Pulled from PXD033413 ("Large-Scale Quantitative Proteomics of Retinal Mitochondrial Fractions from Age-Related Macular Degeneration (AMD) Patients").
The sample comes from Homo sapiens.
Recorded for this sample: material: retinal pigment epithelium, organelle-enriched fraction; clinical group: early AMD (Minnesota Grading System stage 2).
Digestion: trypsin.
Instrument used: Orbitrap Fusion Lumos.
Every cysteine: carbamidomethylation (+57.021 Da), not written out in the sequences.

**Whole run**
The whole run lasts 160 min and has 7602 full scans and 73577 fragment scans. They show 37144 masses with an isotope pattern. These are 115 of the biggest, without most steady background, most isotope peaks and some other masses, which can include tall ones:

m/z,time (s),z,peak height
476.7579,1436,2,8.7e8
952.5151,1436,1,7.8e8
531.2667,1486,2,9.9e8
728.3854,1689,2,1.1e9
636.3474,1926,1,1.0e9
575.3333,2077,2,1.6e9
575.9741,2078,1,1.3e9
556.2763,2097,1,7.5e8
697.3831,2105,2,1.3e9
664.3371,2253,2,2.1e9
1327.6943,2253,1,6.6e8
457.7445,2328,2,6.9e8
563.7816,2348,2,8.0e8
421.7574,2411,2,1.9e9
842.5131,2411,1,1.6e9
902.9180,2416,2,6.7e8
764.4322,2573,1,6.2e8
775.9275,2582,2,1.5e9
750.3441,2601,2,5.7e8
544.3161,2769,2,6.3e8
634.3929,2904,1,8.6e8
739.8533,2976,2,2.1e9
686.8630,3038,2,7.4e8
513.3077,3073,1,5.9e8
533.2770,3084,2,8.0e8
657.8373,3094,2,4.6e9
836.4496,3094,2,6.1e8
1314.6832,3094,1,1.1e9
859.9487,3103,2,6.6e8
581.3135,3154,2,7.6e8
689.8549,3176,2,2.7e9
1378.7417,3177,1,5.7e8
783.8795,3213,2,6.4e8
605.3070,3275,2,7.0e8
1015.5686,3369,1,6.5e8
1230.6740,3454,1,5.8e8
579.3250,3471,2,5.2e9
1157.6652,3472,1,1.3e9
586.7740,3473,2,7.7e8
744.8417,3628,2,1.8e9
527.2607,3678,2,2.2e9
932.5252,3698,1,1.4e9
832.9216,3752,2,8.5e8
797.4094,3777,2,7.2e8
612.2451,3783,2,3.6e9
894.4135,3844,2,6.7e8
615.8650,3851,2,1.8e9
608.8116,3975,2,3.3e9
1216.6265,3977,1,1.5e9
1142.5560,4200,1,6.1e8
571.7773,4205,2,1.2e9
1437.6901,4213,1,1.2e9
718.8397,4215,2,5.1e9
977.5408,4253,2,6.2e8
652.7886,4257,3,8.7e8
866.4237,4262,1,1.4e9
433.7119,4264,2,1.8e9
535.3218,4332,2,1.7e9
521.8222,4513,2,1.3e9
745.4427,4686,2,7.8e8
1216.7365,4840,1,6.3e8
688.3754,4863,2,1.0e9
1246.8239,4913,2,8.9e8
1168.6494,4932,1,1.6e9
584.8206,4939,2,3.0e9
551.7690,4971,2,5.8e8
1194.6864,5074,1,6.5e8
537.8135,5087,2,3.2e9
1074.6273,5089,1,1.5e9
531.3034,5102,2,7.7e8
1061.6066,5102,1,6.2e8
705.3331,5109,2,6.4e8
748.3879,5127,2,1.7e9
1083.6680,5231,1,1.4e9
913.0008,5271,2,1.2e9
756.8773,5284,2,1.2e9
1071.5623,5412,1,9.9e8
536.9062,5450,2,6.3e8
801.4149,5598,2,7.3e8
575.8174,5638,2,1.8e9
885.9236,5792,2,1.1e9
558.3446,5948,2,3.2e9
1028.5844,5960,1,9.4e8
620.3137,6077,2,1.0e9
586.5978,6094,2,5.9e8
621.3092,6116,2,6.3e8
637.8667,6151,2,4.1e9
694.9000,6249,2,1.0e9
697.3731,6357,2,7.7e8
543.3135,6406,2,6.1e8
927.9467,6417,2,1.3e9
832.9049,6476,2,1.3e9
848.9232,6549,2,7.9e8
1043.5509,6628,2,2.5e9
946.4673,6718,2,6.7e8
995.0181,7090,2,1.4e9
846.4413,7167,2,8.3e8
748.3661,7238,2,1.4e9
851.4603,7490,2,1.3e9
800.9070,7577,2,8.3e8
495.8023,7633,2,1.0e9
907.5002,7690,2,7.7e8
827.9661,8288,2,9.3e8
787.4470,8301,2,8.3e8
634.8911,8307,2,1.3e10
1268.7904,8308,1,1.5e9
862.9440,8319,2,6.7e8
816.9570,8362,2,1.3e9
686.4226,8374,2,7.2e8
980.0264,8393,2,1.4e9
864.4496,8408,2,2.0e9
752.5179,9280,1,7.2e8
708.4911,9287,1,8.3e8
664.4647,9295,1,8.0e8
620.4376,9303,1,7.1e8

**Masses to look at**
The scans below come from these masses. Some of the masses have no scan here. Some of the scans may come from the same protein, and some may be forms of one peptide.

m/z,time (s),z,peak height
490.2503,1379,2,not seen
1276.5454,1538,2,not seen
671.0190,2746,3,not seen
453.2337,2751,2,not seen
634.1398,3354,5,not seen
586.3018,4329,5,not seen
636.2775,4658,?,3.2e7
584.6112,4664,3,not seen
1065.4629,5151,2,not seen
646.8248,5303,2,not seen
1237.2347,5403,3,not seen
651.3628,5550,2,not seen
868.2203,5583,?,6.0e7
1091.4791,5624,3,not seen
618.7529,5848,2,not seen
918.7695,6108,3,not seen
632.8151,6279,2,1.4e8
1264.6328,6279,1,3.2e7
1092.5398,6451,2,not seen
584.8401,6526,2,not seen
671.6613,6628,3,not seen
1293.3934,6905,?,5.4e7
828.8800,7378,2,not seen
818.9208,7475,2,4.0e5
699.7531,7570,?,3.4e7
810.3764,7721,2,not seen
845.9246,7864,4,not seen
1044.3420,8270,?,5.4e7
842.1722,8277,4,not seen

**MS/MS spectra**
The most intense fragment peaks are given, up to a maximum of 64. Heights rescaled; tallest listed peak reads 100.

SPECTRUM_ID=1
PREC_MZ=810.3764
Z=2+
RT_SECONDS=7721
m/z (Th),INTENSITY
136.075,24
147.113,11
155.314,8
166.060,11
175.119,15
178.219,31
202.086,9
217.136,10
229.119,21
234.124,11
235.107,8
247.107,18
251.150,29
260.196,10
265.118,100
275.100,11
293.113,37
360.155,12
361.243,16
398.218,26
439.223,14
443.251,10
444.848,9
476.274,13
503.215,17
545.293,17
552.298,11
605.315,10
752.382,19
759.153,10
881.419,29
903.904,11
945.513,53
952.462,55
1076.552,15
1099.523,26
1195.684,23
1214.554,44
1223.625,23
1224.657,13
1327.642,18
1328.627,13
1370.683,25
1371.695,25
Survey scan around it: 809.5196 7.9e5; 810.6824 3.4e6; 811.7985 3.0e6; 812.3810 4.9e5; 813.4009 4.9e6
Annotated peaks: 147.113: y(1) +K, 260.196: y(2) +L, 361.243: y(3) +T, 476.274: y(4) +D, 605.315: y(5) +E, 752.382: y(6) +F, 881.419: y(7) +E, 952.462: y(8) +A, 1099.523: y(9) +F, 1214.554: y(10) +D, 1327.642: y(11) +L, 293.113: b(2) +EY, 275.100: b(2)-H2O, 503.215: b(4)-H2O, 265.118: a(2), 229.119: LD internal, 136.075: imm Y
Proposed sequence: EYLDFAEFEDTLK [99%]
From: LisH domain-containing protein ARMC9 (ARMC9, Q7Z3E5)

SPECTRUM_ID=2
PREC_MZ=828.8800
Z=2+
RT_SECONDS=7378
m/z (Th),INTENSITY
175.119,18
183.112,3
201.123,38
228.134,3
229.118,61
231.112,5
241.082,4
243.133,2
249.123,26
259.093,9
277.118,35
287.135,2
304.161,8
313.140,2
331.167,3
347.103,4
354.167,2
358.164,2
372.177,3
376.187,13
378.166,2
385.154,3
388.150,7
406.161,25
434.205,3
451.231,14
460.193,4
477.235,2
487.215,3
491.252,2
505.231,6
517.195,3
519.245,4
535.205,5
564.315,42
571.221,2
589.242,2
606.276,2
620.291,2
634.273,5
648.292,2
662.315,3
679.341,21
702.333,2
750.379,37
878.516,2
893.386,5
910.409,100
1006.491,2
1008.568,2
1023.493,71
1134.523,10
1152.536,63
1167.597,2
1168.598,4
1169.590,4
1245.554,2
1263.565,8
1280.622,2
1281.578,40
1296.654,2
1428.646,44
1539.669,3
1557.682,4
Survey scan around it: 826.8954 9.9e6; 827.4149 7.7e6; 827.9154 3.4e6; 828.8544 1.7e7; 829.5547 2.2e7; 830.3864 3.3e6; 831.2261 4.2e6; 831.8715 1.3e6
Annotated peaks: 175.119: y(1) +R, 304.161: y(2) +E, 451.231: y(3) +F, 564.315: y(4) +L, 679.341: y(5) +D, 750.379: y(6) +A, 910.409: y(7) +C, 1023.493: y(8) +L, 1152.536: y(9) +E, 1281.578: y(10) +E, 1428.646: y(11) +F, 1557.682: y(12) +E, 229.118: b(2) +VE, 376.187: b(3) +F, 505.231: b(4) +E, 634.273: b(5) +E, 287.135: y(2)-NH3, 434.205: y(3)-NH3, 662.315: y(5)-NH3, 893.386: y(7)-NH3, 1134.523: y(9)-H2O, 1263.565: y(10)-H2O, 1539.669: y(12)-H2O, 487.215: b(4)-H2O, 201.123: a(2), 477.235: a(4), 606.276: a(5), 241.082: EE-H2O internal, 243.133: EL internal, 249.123: EF-CO internal, 259.093: EE internal, 277.118: EF internal, 347.103: CAD internal, 354.167: EEL-H2O internal, 372.177: EEL internal, 388.150: EFE-H2O internal, 406.161: EFE internal, 519.245: FEEL internal, 535.205: EFEE internal
Proposed sequence: VEFEELCADLFER [99%]
From: Hypoxia up-regulated protein 1 (HYOU1, Q9Y4L1)

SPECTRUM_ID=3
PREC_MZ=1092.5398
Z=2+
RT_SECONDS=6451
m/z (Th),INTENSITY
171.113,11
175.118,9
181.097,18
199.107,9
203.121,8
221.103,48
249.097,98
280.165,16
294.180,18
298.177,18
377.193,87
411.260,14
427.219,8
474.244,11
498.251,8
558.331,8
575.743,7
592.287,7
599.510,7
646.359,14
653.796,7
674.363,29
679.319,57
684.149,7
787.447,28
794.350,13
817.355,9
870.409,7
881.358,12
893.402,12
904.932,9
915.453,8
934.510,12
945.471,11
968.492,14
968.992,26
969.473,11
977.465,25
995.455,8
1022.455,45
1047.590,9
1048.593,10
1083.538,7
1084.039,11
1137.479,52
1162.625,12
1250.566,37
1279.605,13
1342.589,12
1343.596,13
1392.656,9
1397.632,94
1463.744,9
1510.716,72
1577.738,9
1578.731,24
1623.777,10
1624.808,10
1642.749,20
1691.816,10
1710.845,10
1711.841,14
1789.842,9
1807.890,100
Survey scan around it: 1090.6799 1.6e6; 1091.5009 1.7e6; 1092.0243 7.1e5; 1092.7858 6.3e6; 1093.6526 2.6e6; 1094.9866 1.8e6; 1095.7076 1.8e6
Annotated peaks: 175.118: y(1) +R, 592.287: y(5), 679.319: y(6) +S, 794.350: y(7) +D, 893.402: y(8) +V, 1022.455: y(9) +E, 1137.479: y(10) +D, 1250.566: y(11) +I, 1397.632: y(12) +F, 1510.716: y(13) +I, 1710.845: y(15) +SI, 1807.890: y(16) +P, 968.492: y(17)(2+) +K, 249.097: b(2) +[-17.0265]-QH, 377.193: b(3) +K, 474.244: b(4) +P, 674.363: b(6) +SI, 787.447: b(7) +I, 934.510: b(8) +F, 1047.590: b(9) +I, 1162.625: b(10) +D, 221.103: a(2), 1083.538: prec-H2O(2+), 1084.039: prec-NH3(2+), 280.165: PSI-H2O internal, 298.177: PSI internal, 411.260: PSII internal, 558.331: PSIIF internal, 968.992: y(17)(2+) M+1, 1048.593: b(9) M+1, 1711.841: y(15) M+1
Proposed sequence: [-17.0265]-QHKPSIIFIDEVDSLCGSR [99%]
From: Vacuolar protein sorting-associated protein 4A (VPS4A, Q9UN37)

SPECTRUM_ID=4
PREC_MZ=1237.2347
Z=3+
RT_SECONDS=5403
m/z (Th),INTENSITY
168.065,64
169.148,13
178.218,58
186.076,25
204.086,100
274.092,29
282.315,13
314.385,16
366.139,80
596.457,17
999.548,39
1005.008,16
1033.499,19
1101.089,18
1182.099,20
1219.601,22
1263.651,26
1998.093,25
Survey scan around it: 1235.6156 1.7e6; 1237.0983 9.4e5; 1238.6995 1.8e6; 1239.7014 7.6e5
Annotated peaks: -
Proposed sequence: no reliable match

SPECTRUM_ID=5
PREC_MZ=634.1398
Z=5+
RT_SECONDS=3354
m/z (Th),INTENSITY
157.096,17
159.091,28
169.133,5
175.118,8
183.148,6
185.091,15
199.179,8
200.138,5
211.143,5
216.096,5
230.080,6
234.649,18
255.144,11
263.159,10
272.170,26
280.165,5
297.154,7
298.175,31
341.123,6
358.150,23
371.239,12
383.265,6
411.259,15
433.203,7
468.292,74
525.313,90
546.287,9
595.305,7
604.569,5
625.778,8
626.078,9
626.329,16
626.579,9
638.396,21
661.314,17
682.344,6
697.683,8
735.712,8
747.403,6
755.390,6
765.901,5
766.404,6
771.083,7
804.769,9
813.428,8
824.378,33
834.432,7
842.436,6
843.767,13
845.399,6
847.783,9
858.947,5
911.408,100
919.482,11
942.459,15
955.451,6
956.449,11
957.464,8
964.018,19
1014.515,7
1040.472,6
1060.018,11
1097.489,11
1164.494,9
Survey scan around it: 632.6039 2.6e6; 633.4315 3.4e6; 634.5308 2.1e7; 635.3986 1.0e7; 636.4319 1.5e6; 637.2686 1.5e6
Annotated peaks: 175.118: y(1) +R, 272.170: y(2) +P, 371.239: y(3) +V, 468.292: y(4) +P, 234.649: y(4)(2+), 525.313: y(5) +G, 263.159: y(5)(2+), 638.396: y(6) +L, 765.901: y(14)(2+), 858.947: y(16)(2+) +SV, 964.018: y(18)(2+) +PL, 747.403: y(21)(3+) +GQK, 771.083: y(22)(3+) +A, 804.769: y(23)(3+) +T, 847.783: y(24)(3+) +E, 919.482: y(26)(3+) +SQ, 185.091: b(2) +SP, 298.175: b(3) +L, 411.259: b(4) +L, 755.390: b(7) +SQE, 843.767: b(24)(3+), 255.144: y(2)-NH3, 280.165: b(3)-H2O, 157.096: a(2), 383.265: a(4), 183.148: PL-CO internal, 211.143: PL internal, 216.096: SQ internal, 766.404: y(14)(2+) M+1
Proposed sequence: SPLLSQETAGQKPLSVHRPPTSGCLGPVPR [99%]
From: Tetraspanin-10 (TSPAN10, Q9H1Z9)
Further peaks fit a co-eluting peptide: NGWSYDIEER, charge 2, m/z 634.78; its peaks: 358.150: b(3), 433.203: y(3), 546.287: y(4), 661.314: y(5), 824.378: y(6), 911.408: y(7), 1097.489: y(8)

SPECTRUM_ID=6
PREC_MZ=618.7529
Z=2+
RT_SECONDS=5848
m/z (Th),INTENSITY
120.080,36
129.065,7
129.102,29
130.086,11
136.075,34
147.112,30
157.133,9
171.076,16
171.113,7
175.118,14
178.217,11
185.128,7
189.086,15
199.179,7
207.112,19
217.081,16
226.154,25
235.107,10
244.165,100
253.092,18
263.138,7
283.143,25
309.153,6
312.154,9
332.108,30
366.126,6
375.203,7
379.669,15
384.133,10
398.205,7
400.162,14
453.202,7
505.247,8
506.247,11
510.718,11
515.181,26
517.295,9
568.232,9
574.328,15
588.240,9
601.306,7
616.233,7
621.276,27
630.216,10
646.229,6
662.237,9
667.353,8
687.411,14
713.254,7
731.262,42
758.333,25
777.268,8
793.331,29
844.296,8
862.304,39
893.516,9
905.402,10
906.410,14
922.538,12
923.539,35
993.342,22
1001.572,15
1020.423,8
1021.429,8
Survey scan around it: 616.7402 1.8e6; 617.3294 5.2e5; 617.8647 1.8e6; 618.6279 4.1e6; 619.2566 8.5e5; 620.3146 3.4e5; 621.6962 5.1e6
Annotated peaks: 147.112: y(1) +K, 244.165: y(2) +P, 375.203: y(3) +M, 506.247: y(4) +M, 621.276: y(5) +D, 758.333: y(6) +H, 379.669: y(6)(2+), 905.402: y(7) +F, 453.202: y(7)(2+), 1020.423: y(8) +D, 510.718: y(8)(2+), 568.232: y(9)(2+) +D, 217.081: b(2) +TD, 332.108: b(3) +D, 616.233: b(5) +FH, 731.262: b(6) +D, 862.304: b(7) +M, 993.342: b(8) +M, 129.102: y(1)-H2O, 130.086: y(1)-NH3, 226.154: y(2)-H2O, 713.254: b(6)-H2O, 844.296: b(7)-H2O, 189.086: a(2), 588.240: a(5), 253.092: HD internal, 384.133: HDM internal, 400.162: DFH internal, 120.080: imm F, 1021.429: y(8) M+1
Proposed sequence: TDDFHDMMPK [99%]
From: Endoplasmin (HSP90B1, P14625)

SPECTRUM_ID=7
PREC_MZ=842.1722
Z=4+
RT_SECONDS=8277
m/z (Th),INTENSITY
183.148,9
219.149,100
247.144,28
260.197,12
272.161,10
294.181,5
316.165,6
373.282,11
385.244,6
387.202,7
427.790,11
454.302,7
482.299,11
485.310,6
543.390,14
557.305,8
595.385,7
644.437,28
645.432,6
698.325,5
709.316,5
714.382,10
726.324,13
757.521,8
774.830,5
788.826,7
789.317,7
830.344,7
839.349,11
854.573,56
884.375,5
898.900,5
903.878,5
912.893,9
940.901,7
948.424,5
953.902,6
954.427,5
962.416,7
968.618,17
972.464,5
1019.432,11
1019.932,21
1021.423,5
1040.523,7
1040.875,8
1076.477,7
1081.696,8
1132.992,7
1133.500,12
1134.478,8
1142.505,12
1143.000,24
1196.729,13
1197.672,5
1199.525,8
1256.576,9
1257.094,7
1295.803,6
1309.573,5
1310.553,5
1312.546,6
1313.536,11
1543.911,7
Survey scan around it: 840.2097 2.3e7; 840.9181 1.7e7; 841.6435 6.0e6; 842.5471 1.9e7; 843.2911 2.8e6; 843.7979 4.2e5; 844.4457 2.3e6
Annotated peaks: 260.197: y(2) +LK, 373.282: y(3) +I, 543.390: y(5) +GI, 644.437: y(6) +T, 757.521: y(7) +L, 854.573: y(8) +P, 427.790: y(8)(2+), 968.618: y(9) +N, 1081.696: y(10) +I, 1196.729: y(11) +D, 1295.803: y(12) +V, 1543.911: y(14) +TF, 1040.523: y(28)(3+), 247.144: b(2) +FV, 972.464: b(9), 962.416: b(17)(2+), 1143.000: b(20)(2+) +FVD, 1256.576: b(22)(2+) +IN, 316.165: b(3)-H2O, 387.202: b(4)-H2O, 953.902: b(17)-NH3(2+), 1076.477: b(19)-H2O(2+), 1134.478: b(20)-NH3(2+), 219.149: a(2), 272.161: SAI internal, 385.244: LTGI internal, 482.299: PLTGI internal, 595.385: PLTGII internal
Proposed sequence: FVSAIEGMHPN[+0.9840]QEDHETFVDINPLTGIILK [65%]; FVSAIEGMHPNQ[+0.9840]EDHETFVDINPLTGIILK [15%]
From: Lysosome membrane protein 2 (SCARB2, Q14108), if the peptide is right

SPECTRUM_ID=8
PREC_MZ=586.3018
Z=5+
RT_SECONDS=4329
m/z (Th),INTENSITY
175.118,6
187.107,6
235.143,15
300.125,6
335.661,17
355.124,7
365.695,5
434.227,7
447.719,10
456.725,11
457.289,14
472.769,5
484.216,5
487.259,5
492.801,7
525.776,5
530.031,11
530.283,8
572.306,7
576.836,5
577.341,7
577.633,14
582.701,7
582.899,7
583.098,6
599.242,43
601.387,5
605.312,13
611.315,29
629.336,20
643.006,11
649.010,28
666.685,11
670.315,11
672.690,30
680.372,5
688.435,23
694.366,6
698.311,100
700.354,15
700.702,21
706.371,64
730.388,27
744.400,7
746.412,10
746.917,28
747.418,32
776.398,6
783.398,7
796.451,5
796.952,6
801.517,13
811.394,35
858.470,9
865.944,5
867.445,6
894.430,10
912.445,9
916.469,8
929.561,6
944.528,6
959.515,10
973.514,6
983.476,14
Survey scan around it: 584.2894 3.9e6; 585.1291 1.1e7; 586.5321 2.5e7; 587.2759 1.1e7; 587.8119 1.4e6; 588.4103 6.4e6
Annotated peaks: 175.118: y(1) +R, 457.289: y(4) +GKP, 629.336: y(6) +GD, 730.388: y(7) +T, 365.695: y(7)(2+), 867.445: y(8) +H, 434.227: y(8)(2+), 865.944: y(15)(2+), 577.633: y(15)(3+), 916.469: y(16)(2+) +T, 611.315: y(16)(3+), 649.010: y(17)(3+) +L, 672.690: y(18)(3+) +A, 706.371: y(19)(3+) +T, 484.216: b(4), 599.242: b(5) +D, 300.125: b(5)(2+), 698.311: b(6) +V, 811.394: b(7) +I, 912.445: b(8) +T, 456.725: b(8)(2+), 983.476: b(9) +A, 525.776: y(10)-NH3(2+), 894.430: b(8)-H2O, 447.719: b(8)-H2O(2+), 670.315: a(6), 783.398: a(7), 582.701: prec-H2O(5+), 582.899: prec-NH3(5+), 583.098: prec-NH3(5+) M+1
Proposed sequence: [-17.0265]-QTDRDVITALTHRPWSLSHTGDGKPR [99%]
From: Glycerophosphodiester phosphodiesterase 1 (GDE1, Q9NZC3)

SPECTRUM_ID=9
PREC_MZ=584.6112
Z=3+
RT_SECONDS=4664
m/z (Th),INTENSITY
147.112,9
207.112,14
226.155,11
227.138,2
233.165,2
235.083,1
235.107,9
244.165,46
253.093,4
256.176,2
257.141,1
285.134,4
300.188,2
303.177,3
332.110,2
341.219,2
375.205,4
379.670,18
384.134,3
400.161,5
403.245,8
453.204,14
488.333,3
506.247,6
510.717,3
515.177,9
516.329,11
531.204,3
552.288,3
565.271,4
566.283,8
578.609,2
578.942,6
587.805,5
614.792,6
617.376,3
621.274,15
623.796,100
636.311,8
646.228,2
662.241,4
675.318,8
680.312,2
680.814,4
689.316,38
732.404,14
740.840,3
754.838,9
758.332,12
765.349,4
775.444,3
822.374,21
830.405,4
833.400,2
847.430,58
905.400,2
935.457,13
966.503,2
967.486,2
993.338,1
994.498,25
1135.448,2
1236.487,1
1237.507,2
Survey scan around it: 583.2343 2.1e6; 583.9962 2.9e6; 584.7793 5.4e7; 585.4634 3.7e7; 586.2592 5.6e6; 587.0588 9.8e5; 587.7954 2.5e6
Compared with scan 6, this peptide measures about 515.32 Da heavier. The peaks in common include scan 6's y(3), y(4), y(5), y(6), y(6)(2+), y(7), y(7)(2+) and y(8)(2+). Shifted by that mass: scan 6's b(2) to 732.404 (b(6) here), b(3) to 847.430 (b(7) here).
Annotated peaks: 147.112: y(1) +K, 244.165: y(2) +P, 375.205: y(3) +M, 506.247: y(4) +M, 621.274: y(5) +D, 758.332: y(6) +H, 379.670: y(6)(2+), 905.400: y(7) +F, 453.204: y(7)(2+), 510.717: y(8)(2+) +D, 1135.448: y(9) +D, 256.176: b(2) +RV, 403.245: b(3) +F, 516.329: b(4) +I, 617.376: b(5) +T, 732.404: b(6) +D, 847.430: b(7) +D, 994.498: b(8) +F, 566.283: b(9)(2+) +H, 623.796: b(10)(2+) +D, 689.316: b(11)(2+) +M, 754.838: b(12)(2+) +M, 226.155: y(2)-H2O, 227.138: y(2)-NH3, 300.188: b(5)-H2O(2+), 830.405: b(7)-NH3, 614.792: b(10)-H2O(2+), 680.312: b(11)-H2O(2+), 488.333: a(4), 966.503: a(8), 578.609: prec-H2O(3+), 578.942: prec-NH3(3+), 253.093: HD internal, 257.141: FH-CO internal, 285.134: FH internal, 332.110: TDD internal, 384.134: HDM internal, 400.161: DFH internal, 515.177: HDMM internal, 531.204: FHDM internal, 680.814: b(11)-H2O(2+) M+1
Proposed sequence: RVFITDDFHDMMPK [99%]
From: Endoplasmin (HSP90B1, P14625)

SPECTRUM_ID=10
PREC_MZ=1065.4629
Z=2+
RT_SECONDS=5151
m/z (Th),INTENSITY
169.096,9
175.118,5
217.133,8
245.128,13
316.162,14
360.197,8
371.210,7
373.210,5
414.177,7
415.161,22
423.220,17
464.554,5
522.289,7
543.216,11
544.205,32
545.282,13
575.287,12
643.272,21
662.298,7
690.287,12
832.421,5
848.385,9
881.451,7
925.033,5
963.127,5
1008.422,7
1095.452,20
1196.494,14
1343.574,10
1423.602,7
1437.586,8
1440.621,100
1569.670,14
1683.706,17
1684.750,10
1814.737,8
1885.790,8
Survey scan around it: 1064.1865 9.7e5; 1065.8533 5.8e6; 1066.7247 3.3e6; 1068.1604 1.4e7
Annotated peaks: 175.118: y(1) +R, 360.197: y(3) +GQ, 575.287: y(6) +GSA, 848.385: y(8) +CI, 1008.422: y(9) +C, 1095.452: y(10) +S, 1196.494: y(11) +T, 1343.574: y(12) +F, 1440.621: y(13) +P, 1569.670: y(14) +E, 1683.706: y(15) +N, 1814.737: y(16) +M, 1885.790: y(17) +A, 245.128: b(2) +FP, 316.162: b(3) +A, 690.287: b(6) +MNE, 1423.602: y(13)-NH3, 217.133: a(2), 169.096: PA internal, 414.177: PAMN internal, 543.216: PAMNE internal
Proposed sequence: FPAMNEPFTSCCIGSAGQR [99%]
From: Neurobeachin-like protein 1 (NBEAL1, Q6ZS30)

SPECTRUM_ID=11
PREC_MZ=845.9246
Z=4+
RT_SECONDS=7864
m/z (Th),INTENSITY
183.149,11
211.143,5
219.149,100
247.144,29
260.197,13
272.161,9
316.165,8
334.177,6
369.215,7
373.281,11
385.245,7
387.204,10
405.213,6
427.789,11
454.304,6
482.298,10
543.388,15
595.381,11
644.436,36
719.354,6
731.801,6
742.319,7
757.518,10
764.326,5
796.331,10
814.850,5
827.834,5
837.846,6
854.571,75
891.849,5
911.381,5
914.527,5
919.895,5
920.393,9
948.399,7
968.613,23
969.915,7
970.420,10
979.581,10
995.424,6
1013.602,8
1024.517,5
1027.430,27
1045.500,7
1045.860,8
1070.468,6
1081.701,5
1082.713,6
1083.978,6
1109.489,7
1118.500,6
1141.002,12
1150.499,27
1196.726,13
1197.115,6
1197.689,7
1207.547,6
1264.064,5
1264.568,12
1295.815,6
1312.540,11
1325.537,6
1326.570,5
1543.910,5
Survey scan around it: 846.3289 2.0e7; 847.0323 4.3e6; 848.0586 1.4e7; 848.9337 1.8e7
Annotated peaks: 260.197: y(2) +LK, 373.281: y(3) +I, 543.388: y(5) +GI, 644.436: y(6) +T, 757.518: y(7) +L, 854.571: y(8) +P, 427.789: y(8)(2+), 968.613: y(9) +N, 1081.701: y(10) +I, 1196.726: y(11) +D, 1543.910: y(14) +TFV, 1197.115: y(21)(2+), 247.144: b(2) +FV, 334.177: b(3) +S, 405.213: b(4) +A, 969.915: b(17)(2+), 1150.499: b(20)(2+) +FVD, 1264.064: b(22)(2+) +IN, 316.165: b(3)-H2O, 387.204: b(4)-H2O, 1083.978: b(19)-H2O(2+), 219.149: a(2), 183.149: PL-CO internal, 211.143: PL internal, 272.161: SAI internal, 369.215: PLTG internal, 385.245: LTGI internal, 482.298: PLTGI internal, 595.381: PLTGII internal, 970.420: b(17)(2+) M+1, 1082.713: y(10) M+1, 1264.568: b(22)(2+) M+1
Proposed sequence: FVSAIEGM[+15.9949]HPNQEDHETFVDINPLTGIILK [99%]
From: Lysosome membrane protein 2 (SCARB2, Q14108)

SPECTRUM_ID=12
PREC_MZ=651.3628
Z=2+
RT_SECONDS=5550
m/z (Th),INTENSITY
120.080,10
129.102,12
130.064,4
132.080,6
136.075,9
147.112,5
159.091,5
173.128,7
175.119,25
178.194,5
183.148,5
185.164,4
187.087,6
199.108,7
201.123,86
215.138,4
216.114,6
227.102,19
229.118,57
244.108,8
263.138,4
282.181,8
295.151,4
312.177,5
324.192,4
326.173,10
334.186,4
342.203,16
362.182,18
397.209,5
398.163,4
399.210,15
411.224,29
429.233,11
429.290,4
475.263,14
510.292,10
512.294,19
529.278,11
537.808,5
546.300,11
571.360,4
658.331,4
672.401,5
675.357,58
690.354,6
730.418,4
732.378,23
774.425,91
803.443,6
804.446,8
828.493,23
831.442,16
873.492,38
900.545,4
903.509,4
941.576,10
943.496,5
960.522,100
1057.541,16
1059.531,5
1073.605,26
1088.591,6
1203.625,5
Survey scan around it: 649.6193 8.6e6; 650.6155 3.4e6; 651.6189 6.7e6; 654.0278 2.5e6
Annotated peaks: 175.119: y(1) +R, 312.177: y(2) +H, 399.210: y(3) +S, 512.294: y(4) +I, 675.357: y(5) +Y, 774.425: y(6) +V, 873.492: y(7) +V, 960.522: y(8) +S, 1073.605: y(9) +L, 229.118: b(2) +DL, 342.203: b(3) +L, 429.233: b(4) +S, 903.509: b(8), 295.151: y(2)-NH3, 658.331: y(5)-NH3, 943.496: y(8)-NH3, 324.192: b(3)-H2O, 411.224: b(4)-H2O, 510.292: b(5)-H2O, 201.123: a(2), 263.138: VY internal, 136.075: imm Y
Proposed sequence: DLLSVVYISHR [99%]
From: Neurobeachin-like protein 1 (NBEAL1, Q6ZS30)

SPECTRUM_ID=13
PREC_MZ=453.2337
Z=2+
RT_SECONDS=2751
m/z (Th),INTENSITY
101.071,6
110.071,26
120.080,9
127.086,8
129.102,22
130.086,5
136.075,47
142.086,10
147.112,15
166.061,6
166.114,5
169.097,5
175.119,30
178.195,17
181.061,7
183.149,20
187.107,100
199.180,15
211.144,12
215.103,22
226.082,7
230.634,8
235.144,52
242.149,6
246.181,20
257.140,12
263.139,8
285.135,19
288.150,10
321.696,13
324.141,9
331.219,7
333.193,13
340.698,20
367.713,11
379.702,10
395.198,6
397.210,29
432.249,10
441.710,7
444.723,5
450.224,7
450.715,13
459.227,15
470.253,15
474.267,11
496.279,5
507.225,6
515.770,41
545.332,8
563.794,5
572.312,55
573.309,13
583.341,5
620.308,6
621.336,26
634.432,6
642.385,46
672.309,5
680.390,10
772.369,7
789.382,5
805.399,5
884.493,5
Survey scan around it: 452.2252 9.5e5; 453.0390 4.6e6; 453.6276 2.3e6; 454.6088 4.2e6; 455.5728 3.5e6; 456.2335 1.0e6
Annotated peaks: 147.112: y(1) +K, 333.193: y(2) +W, 470.253: y(3) +H, 583.341: y(4) +I, 680.390: y(5) +P, 340.698: y(5)(2+), 226.082: b(2) +[-17.0265]-QN, 129.102: y(1)-H2O, 130.086: y(1)-NH3, 444.723: prec-NH3(2+), 101.071: imm Q, 110.071: imm H
Proposed sequence: [-17.0265]-QNPIHWK [90%]
From: Neurobeachin-like protein 1 (NBEAL1, Q6ZS30)

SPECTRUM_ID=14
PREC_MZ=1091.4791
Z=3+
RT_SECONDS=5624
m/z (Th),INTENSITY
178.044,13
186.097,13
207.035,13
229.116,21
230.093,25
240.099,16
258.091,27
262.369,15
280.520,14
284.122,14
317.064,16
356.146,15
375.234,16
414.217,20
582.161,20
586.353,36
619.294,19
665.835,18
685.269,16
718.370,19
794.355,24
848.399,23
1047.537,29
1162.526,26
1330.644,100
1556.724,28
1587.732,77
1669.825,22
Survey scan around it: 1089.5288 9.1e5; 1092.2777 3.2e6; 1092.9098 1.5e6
Annotated peaks: 375.234: y(3) +SLR, 619.294: y(5) +ED, 718.370: y(6) +V, 1047.537: y(9) +TEV, 1330.644: y(12) +PAD, 665.835: y(12)(2+), 1587.732: y(14) +PC, 794.355: y(14)(2+), 229.116: EV internal, 230.093: PC-CO internal, 258.091: PC internal, 284.122: PAD internal, 356.146: EPE internal, 685.269: PEEAEE internal
Proposed sequence: EEVEPEEAEEGISEQPCPADTEVVEDSLR [60%]
From: Thioredoxin-related transmembrane protein 4 (TMX4, Q9H1E5), if the peptide is right

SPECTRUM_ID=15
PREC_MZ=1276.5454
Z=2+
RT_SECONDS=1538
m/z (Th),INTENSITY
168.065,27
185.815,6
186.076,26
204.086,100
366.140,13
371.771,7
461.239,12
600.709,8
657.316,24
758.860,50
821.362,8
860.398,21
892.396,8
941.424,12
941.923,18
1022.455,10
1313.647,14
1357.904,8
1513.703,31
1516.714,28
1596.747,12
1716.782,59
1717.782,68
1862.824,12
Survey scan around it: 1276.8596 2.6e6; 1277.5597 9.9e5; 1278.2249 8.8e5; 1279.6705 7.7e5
Annotated peaks: 461.239: y(4), 821.362: y(8), 892.396: y(9) +A, 1313.647: y(13), 657.316: y(13)(2+), 168.065: oxonium HexNAc-2H2O, 186.076: oxonium HexNAc-H2O, 204.086: oxonium HexNAc, 366.140: oxonium HexHexNAc, 1513.703: Y0, 1716.782: Y1, 1862.824: Y1+Fuc, 1717.782: Y1 M+1
Proposed sequence: AEPPLN[+1038.3751]ASASDQGEK [90%]
From: Hypoxia up-regulated protein 1 (HYOU1, Q9Y4L1)

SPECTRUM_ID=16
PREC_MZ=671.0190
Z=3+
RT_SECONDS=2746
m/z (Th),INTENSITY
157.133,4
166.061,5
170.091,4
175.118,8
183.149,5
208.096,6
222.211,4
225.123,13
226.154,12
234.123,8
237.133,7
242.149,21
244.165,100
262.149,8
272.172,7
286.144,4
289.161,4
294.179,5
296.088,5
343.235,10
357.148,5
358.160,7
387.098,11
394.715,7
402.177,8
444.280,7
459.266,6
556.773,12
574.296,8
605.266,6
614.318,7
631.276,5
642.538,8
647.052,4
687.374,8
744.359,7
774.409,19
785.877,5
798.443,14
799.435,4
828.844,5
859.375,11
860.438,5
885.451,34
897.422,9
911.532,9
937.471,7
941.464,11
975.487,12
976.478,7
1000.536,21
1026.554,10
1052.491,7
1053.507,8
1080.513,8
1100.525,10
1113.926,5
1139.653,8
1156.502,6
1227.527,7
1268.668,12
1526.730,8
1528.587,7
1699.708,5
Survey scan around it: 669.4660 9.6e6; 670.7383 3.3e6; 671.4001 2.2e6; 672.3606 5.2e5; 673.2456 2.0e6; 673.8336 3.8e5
Annotated peaks: 244.165: y(2) +PK, 343.235: y(3) +V, 798.443: y(7), 911.532: y(8) +I, 1026.554: y(9) +D, 1139.653: y(10) +L, 1268.668: y(11) +E, 885.451: y(16)(2+), 242.149: b(2) +IQ, 1100.525: b(10), 226.154: y(2)-H2O, 225.123: b(2)-NH3, 357.148: NNQ internal, 358.160: ELD internal
Proposed sequence: IQSNDGKELDINNQVVPK [90%]
From: Protein GOLM2 (GOLM2, Q6P4E1)

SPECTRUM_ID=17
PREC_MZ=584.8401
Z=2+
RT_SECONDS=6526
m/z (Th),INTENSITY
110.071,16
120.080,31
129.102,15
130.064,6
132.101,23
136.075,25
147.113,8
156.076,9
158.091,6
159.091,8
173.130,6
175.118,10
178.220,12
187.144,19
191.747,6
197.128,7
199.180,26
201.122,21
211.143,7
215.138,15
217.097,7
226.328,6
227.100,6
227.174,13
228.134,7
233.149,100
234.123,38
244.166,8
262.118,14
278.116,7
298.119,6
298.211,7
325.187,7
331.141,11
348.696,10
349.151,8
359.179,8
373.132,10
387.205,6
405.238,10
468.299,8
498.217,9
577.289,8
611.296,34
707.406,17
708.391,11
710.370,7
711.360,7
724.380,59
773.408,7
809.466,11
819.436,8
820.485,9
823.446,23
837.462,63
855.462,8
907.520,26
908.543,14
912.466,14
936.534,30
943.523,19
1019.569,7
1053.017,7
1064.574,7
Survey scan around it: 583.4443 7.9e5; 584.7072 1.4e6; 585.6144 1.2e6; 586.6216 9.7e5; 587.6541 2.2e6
Annotated peaks: -
Proposed sequence: unidentified

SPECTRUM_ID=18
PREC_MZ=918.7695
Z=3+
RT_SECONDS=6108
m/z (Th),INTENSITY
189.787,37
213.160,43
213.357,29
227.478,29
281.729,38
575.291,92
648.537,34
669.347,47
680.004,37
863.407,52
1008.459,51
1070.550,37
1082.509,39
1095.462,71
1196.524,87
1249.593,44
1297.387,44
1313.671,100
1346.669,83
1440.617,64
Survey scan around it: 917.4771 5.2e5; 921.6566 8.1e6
Annotated peaks: 575.291: y(6), 1095.462: y(10), 1196.524: y(11) +T, 1440.617: y(13) +PF, 1313.671: b(12)
Proposed sequence: VSAPLRFPAMNEPFTSCCIGSAGQR at M+1 [60%]
From: Neurobeachin-like protein 1 (NBEAL1, Q6ZS30), if the peptide is right

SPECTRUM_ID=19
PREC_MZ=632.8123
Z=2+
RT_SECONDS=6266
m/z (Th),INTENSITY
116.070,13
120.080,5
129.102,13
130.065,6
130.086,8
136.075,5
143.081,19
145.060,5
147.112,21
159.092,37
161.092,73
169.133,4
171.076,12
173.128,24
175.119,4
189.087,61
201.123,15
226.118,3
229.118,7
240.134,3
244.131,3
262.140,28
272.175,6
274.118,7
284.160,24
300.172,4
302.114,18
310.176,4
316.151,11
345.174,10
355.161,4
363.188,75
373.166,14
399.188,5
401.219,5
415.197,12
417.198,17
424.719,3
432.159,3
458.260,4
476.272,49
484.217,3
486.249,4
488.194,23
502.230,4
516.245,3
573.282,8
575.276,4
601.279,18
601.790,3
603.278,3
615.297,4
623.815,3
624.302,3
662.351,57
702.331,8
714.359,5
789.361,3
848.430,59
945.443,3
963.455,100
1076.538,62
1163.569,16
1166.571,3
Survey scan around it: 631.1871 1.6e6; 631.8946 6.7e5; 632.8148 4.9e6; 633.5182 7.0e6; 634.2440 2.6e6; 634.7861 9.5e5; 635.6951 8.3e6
Annotated peaks: 147.112: y(1) +K, 262.140: y(2) +D, 363.188: y(3) +T, 476.272: y(4) +I, 662.351: y(5) +W, 848.430: y(6) +W, 424.719: y(6)(2+), 963.455: y(7) +D, 1076.538: y(8) +L, 1163.569: y(9) +S, 189.087: b(2) +TS, 417.198: b(4) +LD, 603.278: b(5) +W, 789.361: b(6) +W, 129.102: y(1)-H2O, 130.086: y(1)-NH3, 244.131: y(2)-H2O, 345.174: y(3)-H2O, 458.260: y(4)-H2O, 945.443: y(7)-H2O, 573.282: y(9)-H2O(2+), 171.076: b(2)-H2O, 284.160: b(3)-H2O, 399.188: b(4)-H2O, 161.092: a(2), 623.815: prec-H2O(2+), 624.302: prec-NH3(2+), 173.128: SL-CO internal, 201.123: SL internal, 229.118: LD internal, 272.175: WI-CO internal, 274.118: DW-CO internal, 300.172: WI internal, 302.114: DW internal, 316.151: SLD internal, 373.166: WW internal, 401.219: WIT internal, 415.197: LDW internal, 486.249: WWI internal, 488.194: DWW internal, 502.230: SLDW internal, 516.245: WITD internal, 601.279: LDWW internal, 159.092: imm W
Proposed sequence: TSLDWWITDK [99%]
From: Lysosome membrane protein 2 (SCARB2, Q14108)

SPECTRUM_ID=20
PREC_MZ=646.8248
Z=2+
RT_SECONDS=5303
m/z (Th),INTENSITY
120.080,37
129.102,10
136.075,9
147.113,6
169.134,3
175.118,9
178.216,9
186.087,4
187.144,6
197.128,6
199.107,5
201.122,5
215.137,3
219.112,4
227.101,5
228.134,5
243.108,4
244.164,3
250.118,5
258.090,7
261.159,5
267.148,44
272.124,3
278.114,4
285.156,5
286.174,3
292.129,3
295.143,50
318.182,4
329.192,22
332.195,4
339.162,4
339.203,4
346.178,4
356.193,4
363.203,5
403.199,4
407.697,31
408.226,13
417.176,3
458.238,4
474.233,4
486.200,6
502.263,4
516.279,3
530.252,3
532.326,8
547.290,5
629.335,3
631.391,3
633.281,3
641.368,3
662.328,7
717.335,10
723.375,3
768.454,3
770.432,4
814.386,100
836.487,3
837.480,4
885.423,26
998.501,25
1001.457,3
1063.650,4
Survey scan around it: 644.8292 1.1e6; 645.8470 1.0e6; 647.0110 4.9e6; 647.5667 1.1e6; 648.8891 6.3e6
Annotated peaks: 175.118: y(1) +R, 329.192: y(3) +PG, 458.238: y(4) +E, 717.335: y(6) +CV, 814.386: y(7) +P, 407.697: y(7)(2+), 885.423: y(8) +A, 998.501: y(9) +L, 295.143: b(2) +FF, 408.226: b(3) +L, 267.148: a(2), 199.107: EP-CO internal, 227.101: EP internal, 258.090: PC internal, 261.159: FL internal, 332.195: FLA internal, 486.200: PCVE internal, 120.080: imm F
Proposed sequence: FFLAPCVEPGR [99%]
From: NLR family member X1 (NLRX1, Q86UT6)

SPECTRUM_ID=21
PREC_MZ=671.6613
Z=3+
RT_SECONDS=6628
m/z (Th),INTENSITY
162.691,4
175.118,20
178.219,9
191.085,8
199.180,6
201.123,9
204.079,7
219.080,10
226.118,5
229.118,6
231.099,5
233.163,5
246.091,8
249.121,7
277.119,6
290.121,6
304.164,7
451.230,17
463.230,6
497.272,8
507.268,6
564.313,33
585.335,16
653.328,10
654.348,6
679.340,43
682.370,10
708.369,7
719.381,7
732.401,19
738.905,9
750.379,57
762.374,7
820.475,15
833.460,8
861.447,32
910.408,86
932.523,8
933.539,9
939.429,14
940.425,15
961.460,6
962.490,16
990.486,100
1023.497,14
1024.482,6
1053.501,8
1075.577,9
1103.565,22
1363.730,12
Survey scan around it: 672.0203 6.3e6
Against scan 2, the neutral mass is about 356.22 Da heavier. The peaks in common include scan 2's y(1), y(2), y(3), y(4), y(5), y(6), y(7) and y(8). Shifted by that mass: that scan's b(2) to 585.335 (b(5) here), b(3) to 732.401 (b(6) here), b(4) to 861.447 (b(7) here), b(5) to 990.486 (b(8) here).
Annotated peaks: 175.118: y(1) +R, 304.164: y(2) +E, 451.230: y(3) +F, 226.118: y(3)(2+), 564.313: y(4) +L, 679.340: y(5) +D, 750.379: y(6) +A, 910.408: y(7) +C, 1023.497: y(8) +L, 201.123: b(2) +VT, 585.335: b(5) +RVE, 732.401: b(6) +F, 861.447: b(7) +E, 990.486: b(8) +E, 1103.565: b(9) +L, 962.490: a(8), 1075.577: a(9), 229.118: VE internal, 249.121: EF-CO internal, 277.119: EF internal
Proposed sequence: VTRVEFEELCADLFER [99%]
From: Hypoxia up-regulated protein 1 (HYOU1, Q9Y4L1)

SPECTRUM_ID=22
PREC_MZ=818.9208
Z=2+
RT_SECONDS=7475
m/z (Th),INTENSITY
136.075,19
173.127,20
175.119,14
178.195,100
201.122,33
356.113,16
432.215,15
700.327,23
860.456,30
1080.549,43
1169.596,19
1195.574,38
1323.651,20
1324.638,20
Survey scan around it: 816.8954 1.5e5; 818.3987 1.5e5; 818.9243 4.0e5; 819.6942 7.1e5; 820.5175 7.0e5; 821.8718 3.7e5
Annotated peaks: 175.119: y(1) +R, 432.215: y(3) +EQ, 860.456: y(7), 1080.549: y(9) +GY, 1195.574: y(10) +D, 201.122: b(2) +SL, 173.127: a(2), 136.075: imm Y
Proposed sequence: SLIQDGYMALLEQR [99%]
From: E3 ubiquitin-protein ligase TTC3 (TTC3, P53804)

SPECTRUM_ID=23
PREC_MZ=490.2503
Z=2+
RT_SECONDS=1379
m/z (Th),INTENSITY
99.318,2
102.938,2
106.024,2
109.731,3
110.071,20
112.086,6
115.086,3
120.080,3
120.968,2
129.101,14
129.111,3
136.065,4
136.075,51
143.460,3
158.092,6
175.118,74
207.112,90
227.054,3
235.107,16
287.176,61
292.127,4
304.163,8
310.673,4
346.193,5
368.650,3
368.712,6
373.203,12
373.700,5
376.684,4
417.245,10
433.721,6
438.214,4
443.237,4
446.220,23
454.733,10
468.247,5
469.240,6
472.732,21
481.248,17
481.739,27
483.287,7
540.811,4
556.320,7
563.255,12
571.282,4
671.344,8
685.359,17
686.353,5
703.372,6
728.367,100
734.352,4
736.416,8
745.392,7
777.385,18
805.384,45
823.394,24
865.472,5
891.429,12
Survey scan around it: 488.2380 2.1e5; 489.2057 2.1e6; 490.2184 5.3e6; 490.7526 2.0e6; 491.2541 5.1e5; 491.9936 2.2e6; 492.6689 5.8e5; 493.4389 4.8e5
Annotated peaks: 175.118: y(1) +R, 304.163: y(2) +E, 417.245: y(3) +I, 287.176: y(4)(2+) +R, 745.392: y(6) +GD, 373.203: y(6)(2+), 454.733: y(7)(2+) +Y, 235.107: b(2) +AY, 292.127: b(3) +G, 563.255: b(5) +DR, 805.384: b(7) +IE, 158.092: y(1)-NH3, 556.320: y(4)-NH3, 671.344: y(5)-NH3, 728.367: y(6)-NH3, 891.429: y(7)-NH3, 446.220: y(7)-NH3(2+), 207.112: a(2), 777.385: a(7), 481.248: prec-H2O(2+), 481.739: prec-NH3(2+), 112.086: imm R-NH3, 136.075: imm Y
Proposed sequence: AYGDRIER [99%]
From: Endoplasmin (HSP90B1, P14625)

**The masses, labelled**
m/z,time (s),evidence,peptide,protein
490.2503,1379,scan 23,AYGDRIER,HSP90B1
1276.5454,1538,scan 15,AEPPLN[+1038.3751]ASASDQGEK,HYOU1
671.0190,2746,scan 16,IQSNDGKELDINNQVVPK,GOLM2
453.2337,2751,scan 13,[-17.0265]-QNPIHWK,NBEAL1
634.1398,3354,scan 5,SPLLSQETAGQKPLSVHRPPTSGCLGPVPR,TSPAN10
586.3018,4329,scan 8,[-17.0265]-QTDRDVITALTHRPWSLSHTGDGKPR,GDE1
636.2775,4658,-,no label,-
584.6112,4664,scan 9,RVFITDDFHDMMPK,HSP90B1
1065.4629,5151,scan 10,FPAMNEPFTSCCIGSAGQR,NBEAL1
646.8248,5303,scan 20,FFLAPCVEPGR,NLRX1
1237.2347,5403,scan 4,no label,-
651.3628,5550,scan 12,DLLSVVYISHR,NBEAL1
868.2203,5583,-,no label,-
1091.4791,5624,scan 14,EEVEPEEAEEGISEQPCPADTEVVEDSLR (uncertain),"TMX4, if the peptide is right"
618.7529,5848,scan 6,TDDFHDMMPK,HSP90B1
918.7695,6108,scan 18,VSAPLRFPAMNEPFTSCCIGSAGQR at M+1 (uncertain),"NBEAL1, if the peptide is right"
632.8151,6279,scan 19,TSLDWWITDK,SCARB2
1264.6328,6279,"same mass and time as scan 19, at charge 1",TSLDWWITDK,SCARB2
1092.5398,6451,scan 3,[-17.0265]-QHKPSIIFIDEVDSLCGSR,VPS4A
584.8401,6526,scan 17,no label,-
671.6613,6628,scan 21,VTRVEFEELCADLFER,HYOU1
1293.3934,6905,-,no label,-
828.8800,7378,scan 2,VEFEELCADLFER,HYOU1
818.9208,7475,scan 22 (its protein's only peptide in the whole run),SLIQDGYMALLEQR,TTC3 (rests on one peptide)
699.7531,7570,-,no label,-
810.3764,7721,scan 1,EYLDFAEFEDTLK,ARMC9
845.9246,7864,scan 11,FVSAIEGM[+15.9949]HPNQEDHETFVDINPLTGIILK,SCARB2
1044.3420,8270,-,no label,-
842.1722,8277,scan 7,FVSAIEGMHPN[+0.9840]QEDHETFVDINPLTGIILK (uncertain),"SCARB2, if the peptide is right"

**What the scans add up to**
- Scans 2, 15 and 21: 3 peptides of Hypoxia up-regulated protein 1 (HYOU1, Q9Y4L1). These scans cover residues 343-358 and 926-940 of its 999 residues.
- Scans 6, 9 and 23: 3 peptides of Endoplasmin (HSP90B1, P14625). These scans cover residues 415-428 and 734-741 of its 803 residues.
- Scans 10, 12 and 13: 3 peptides of Neurobeachin-like protein 1 (NBEAL1, Q6ZS30). These scans cover residues 700-718, 1220-1230 and 1794-1800 of its 2694 residues. Scan 18 may belong here too.
- Scans 11 and 19: 2 peptides of Lysosome membrane protein 2 (SCARB2, Q14108). These scans cover residues 235-244 and 349-378 of its 478 residues. Scan 7 may belong here too.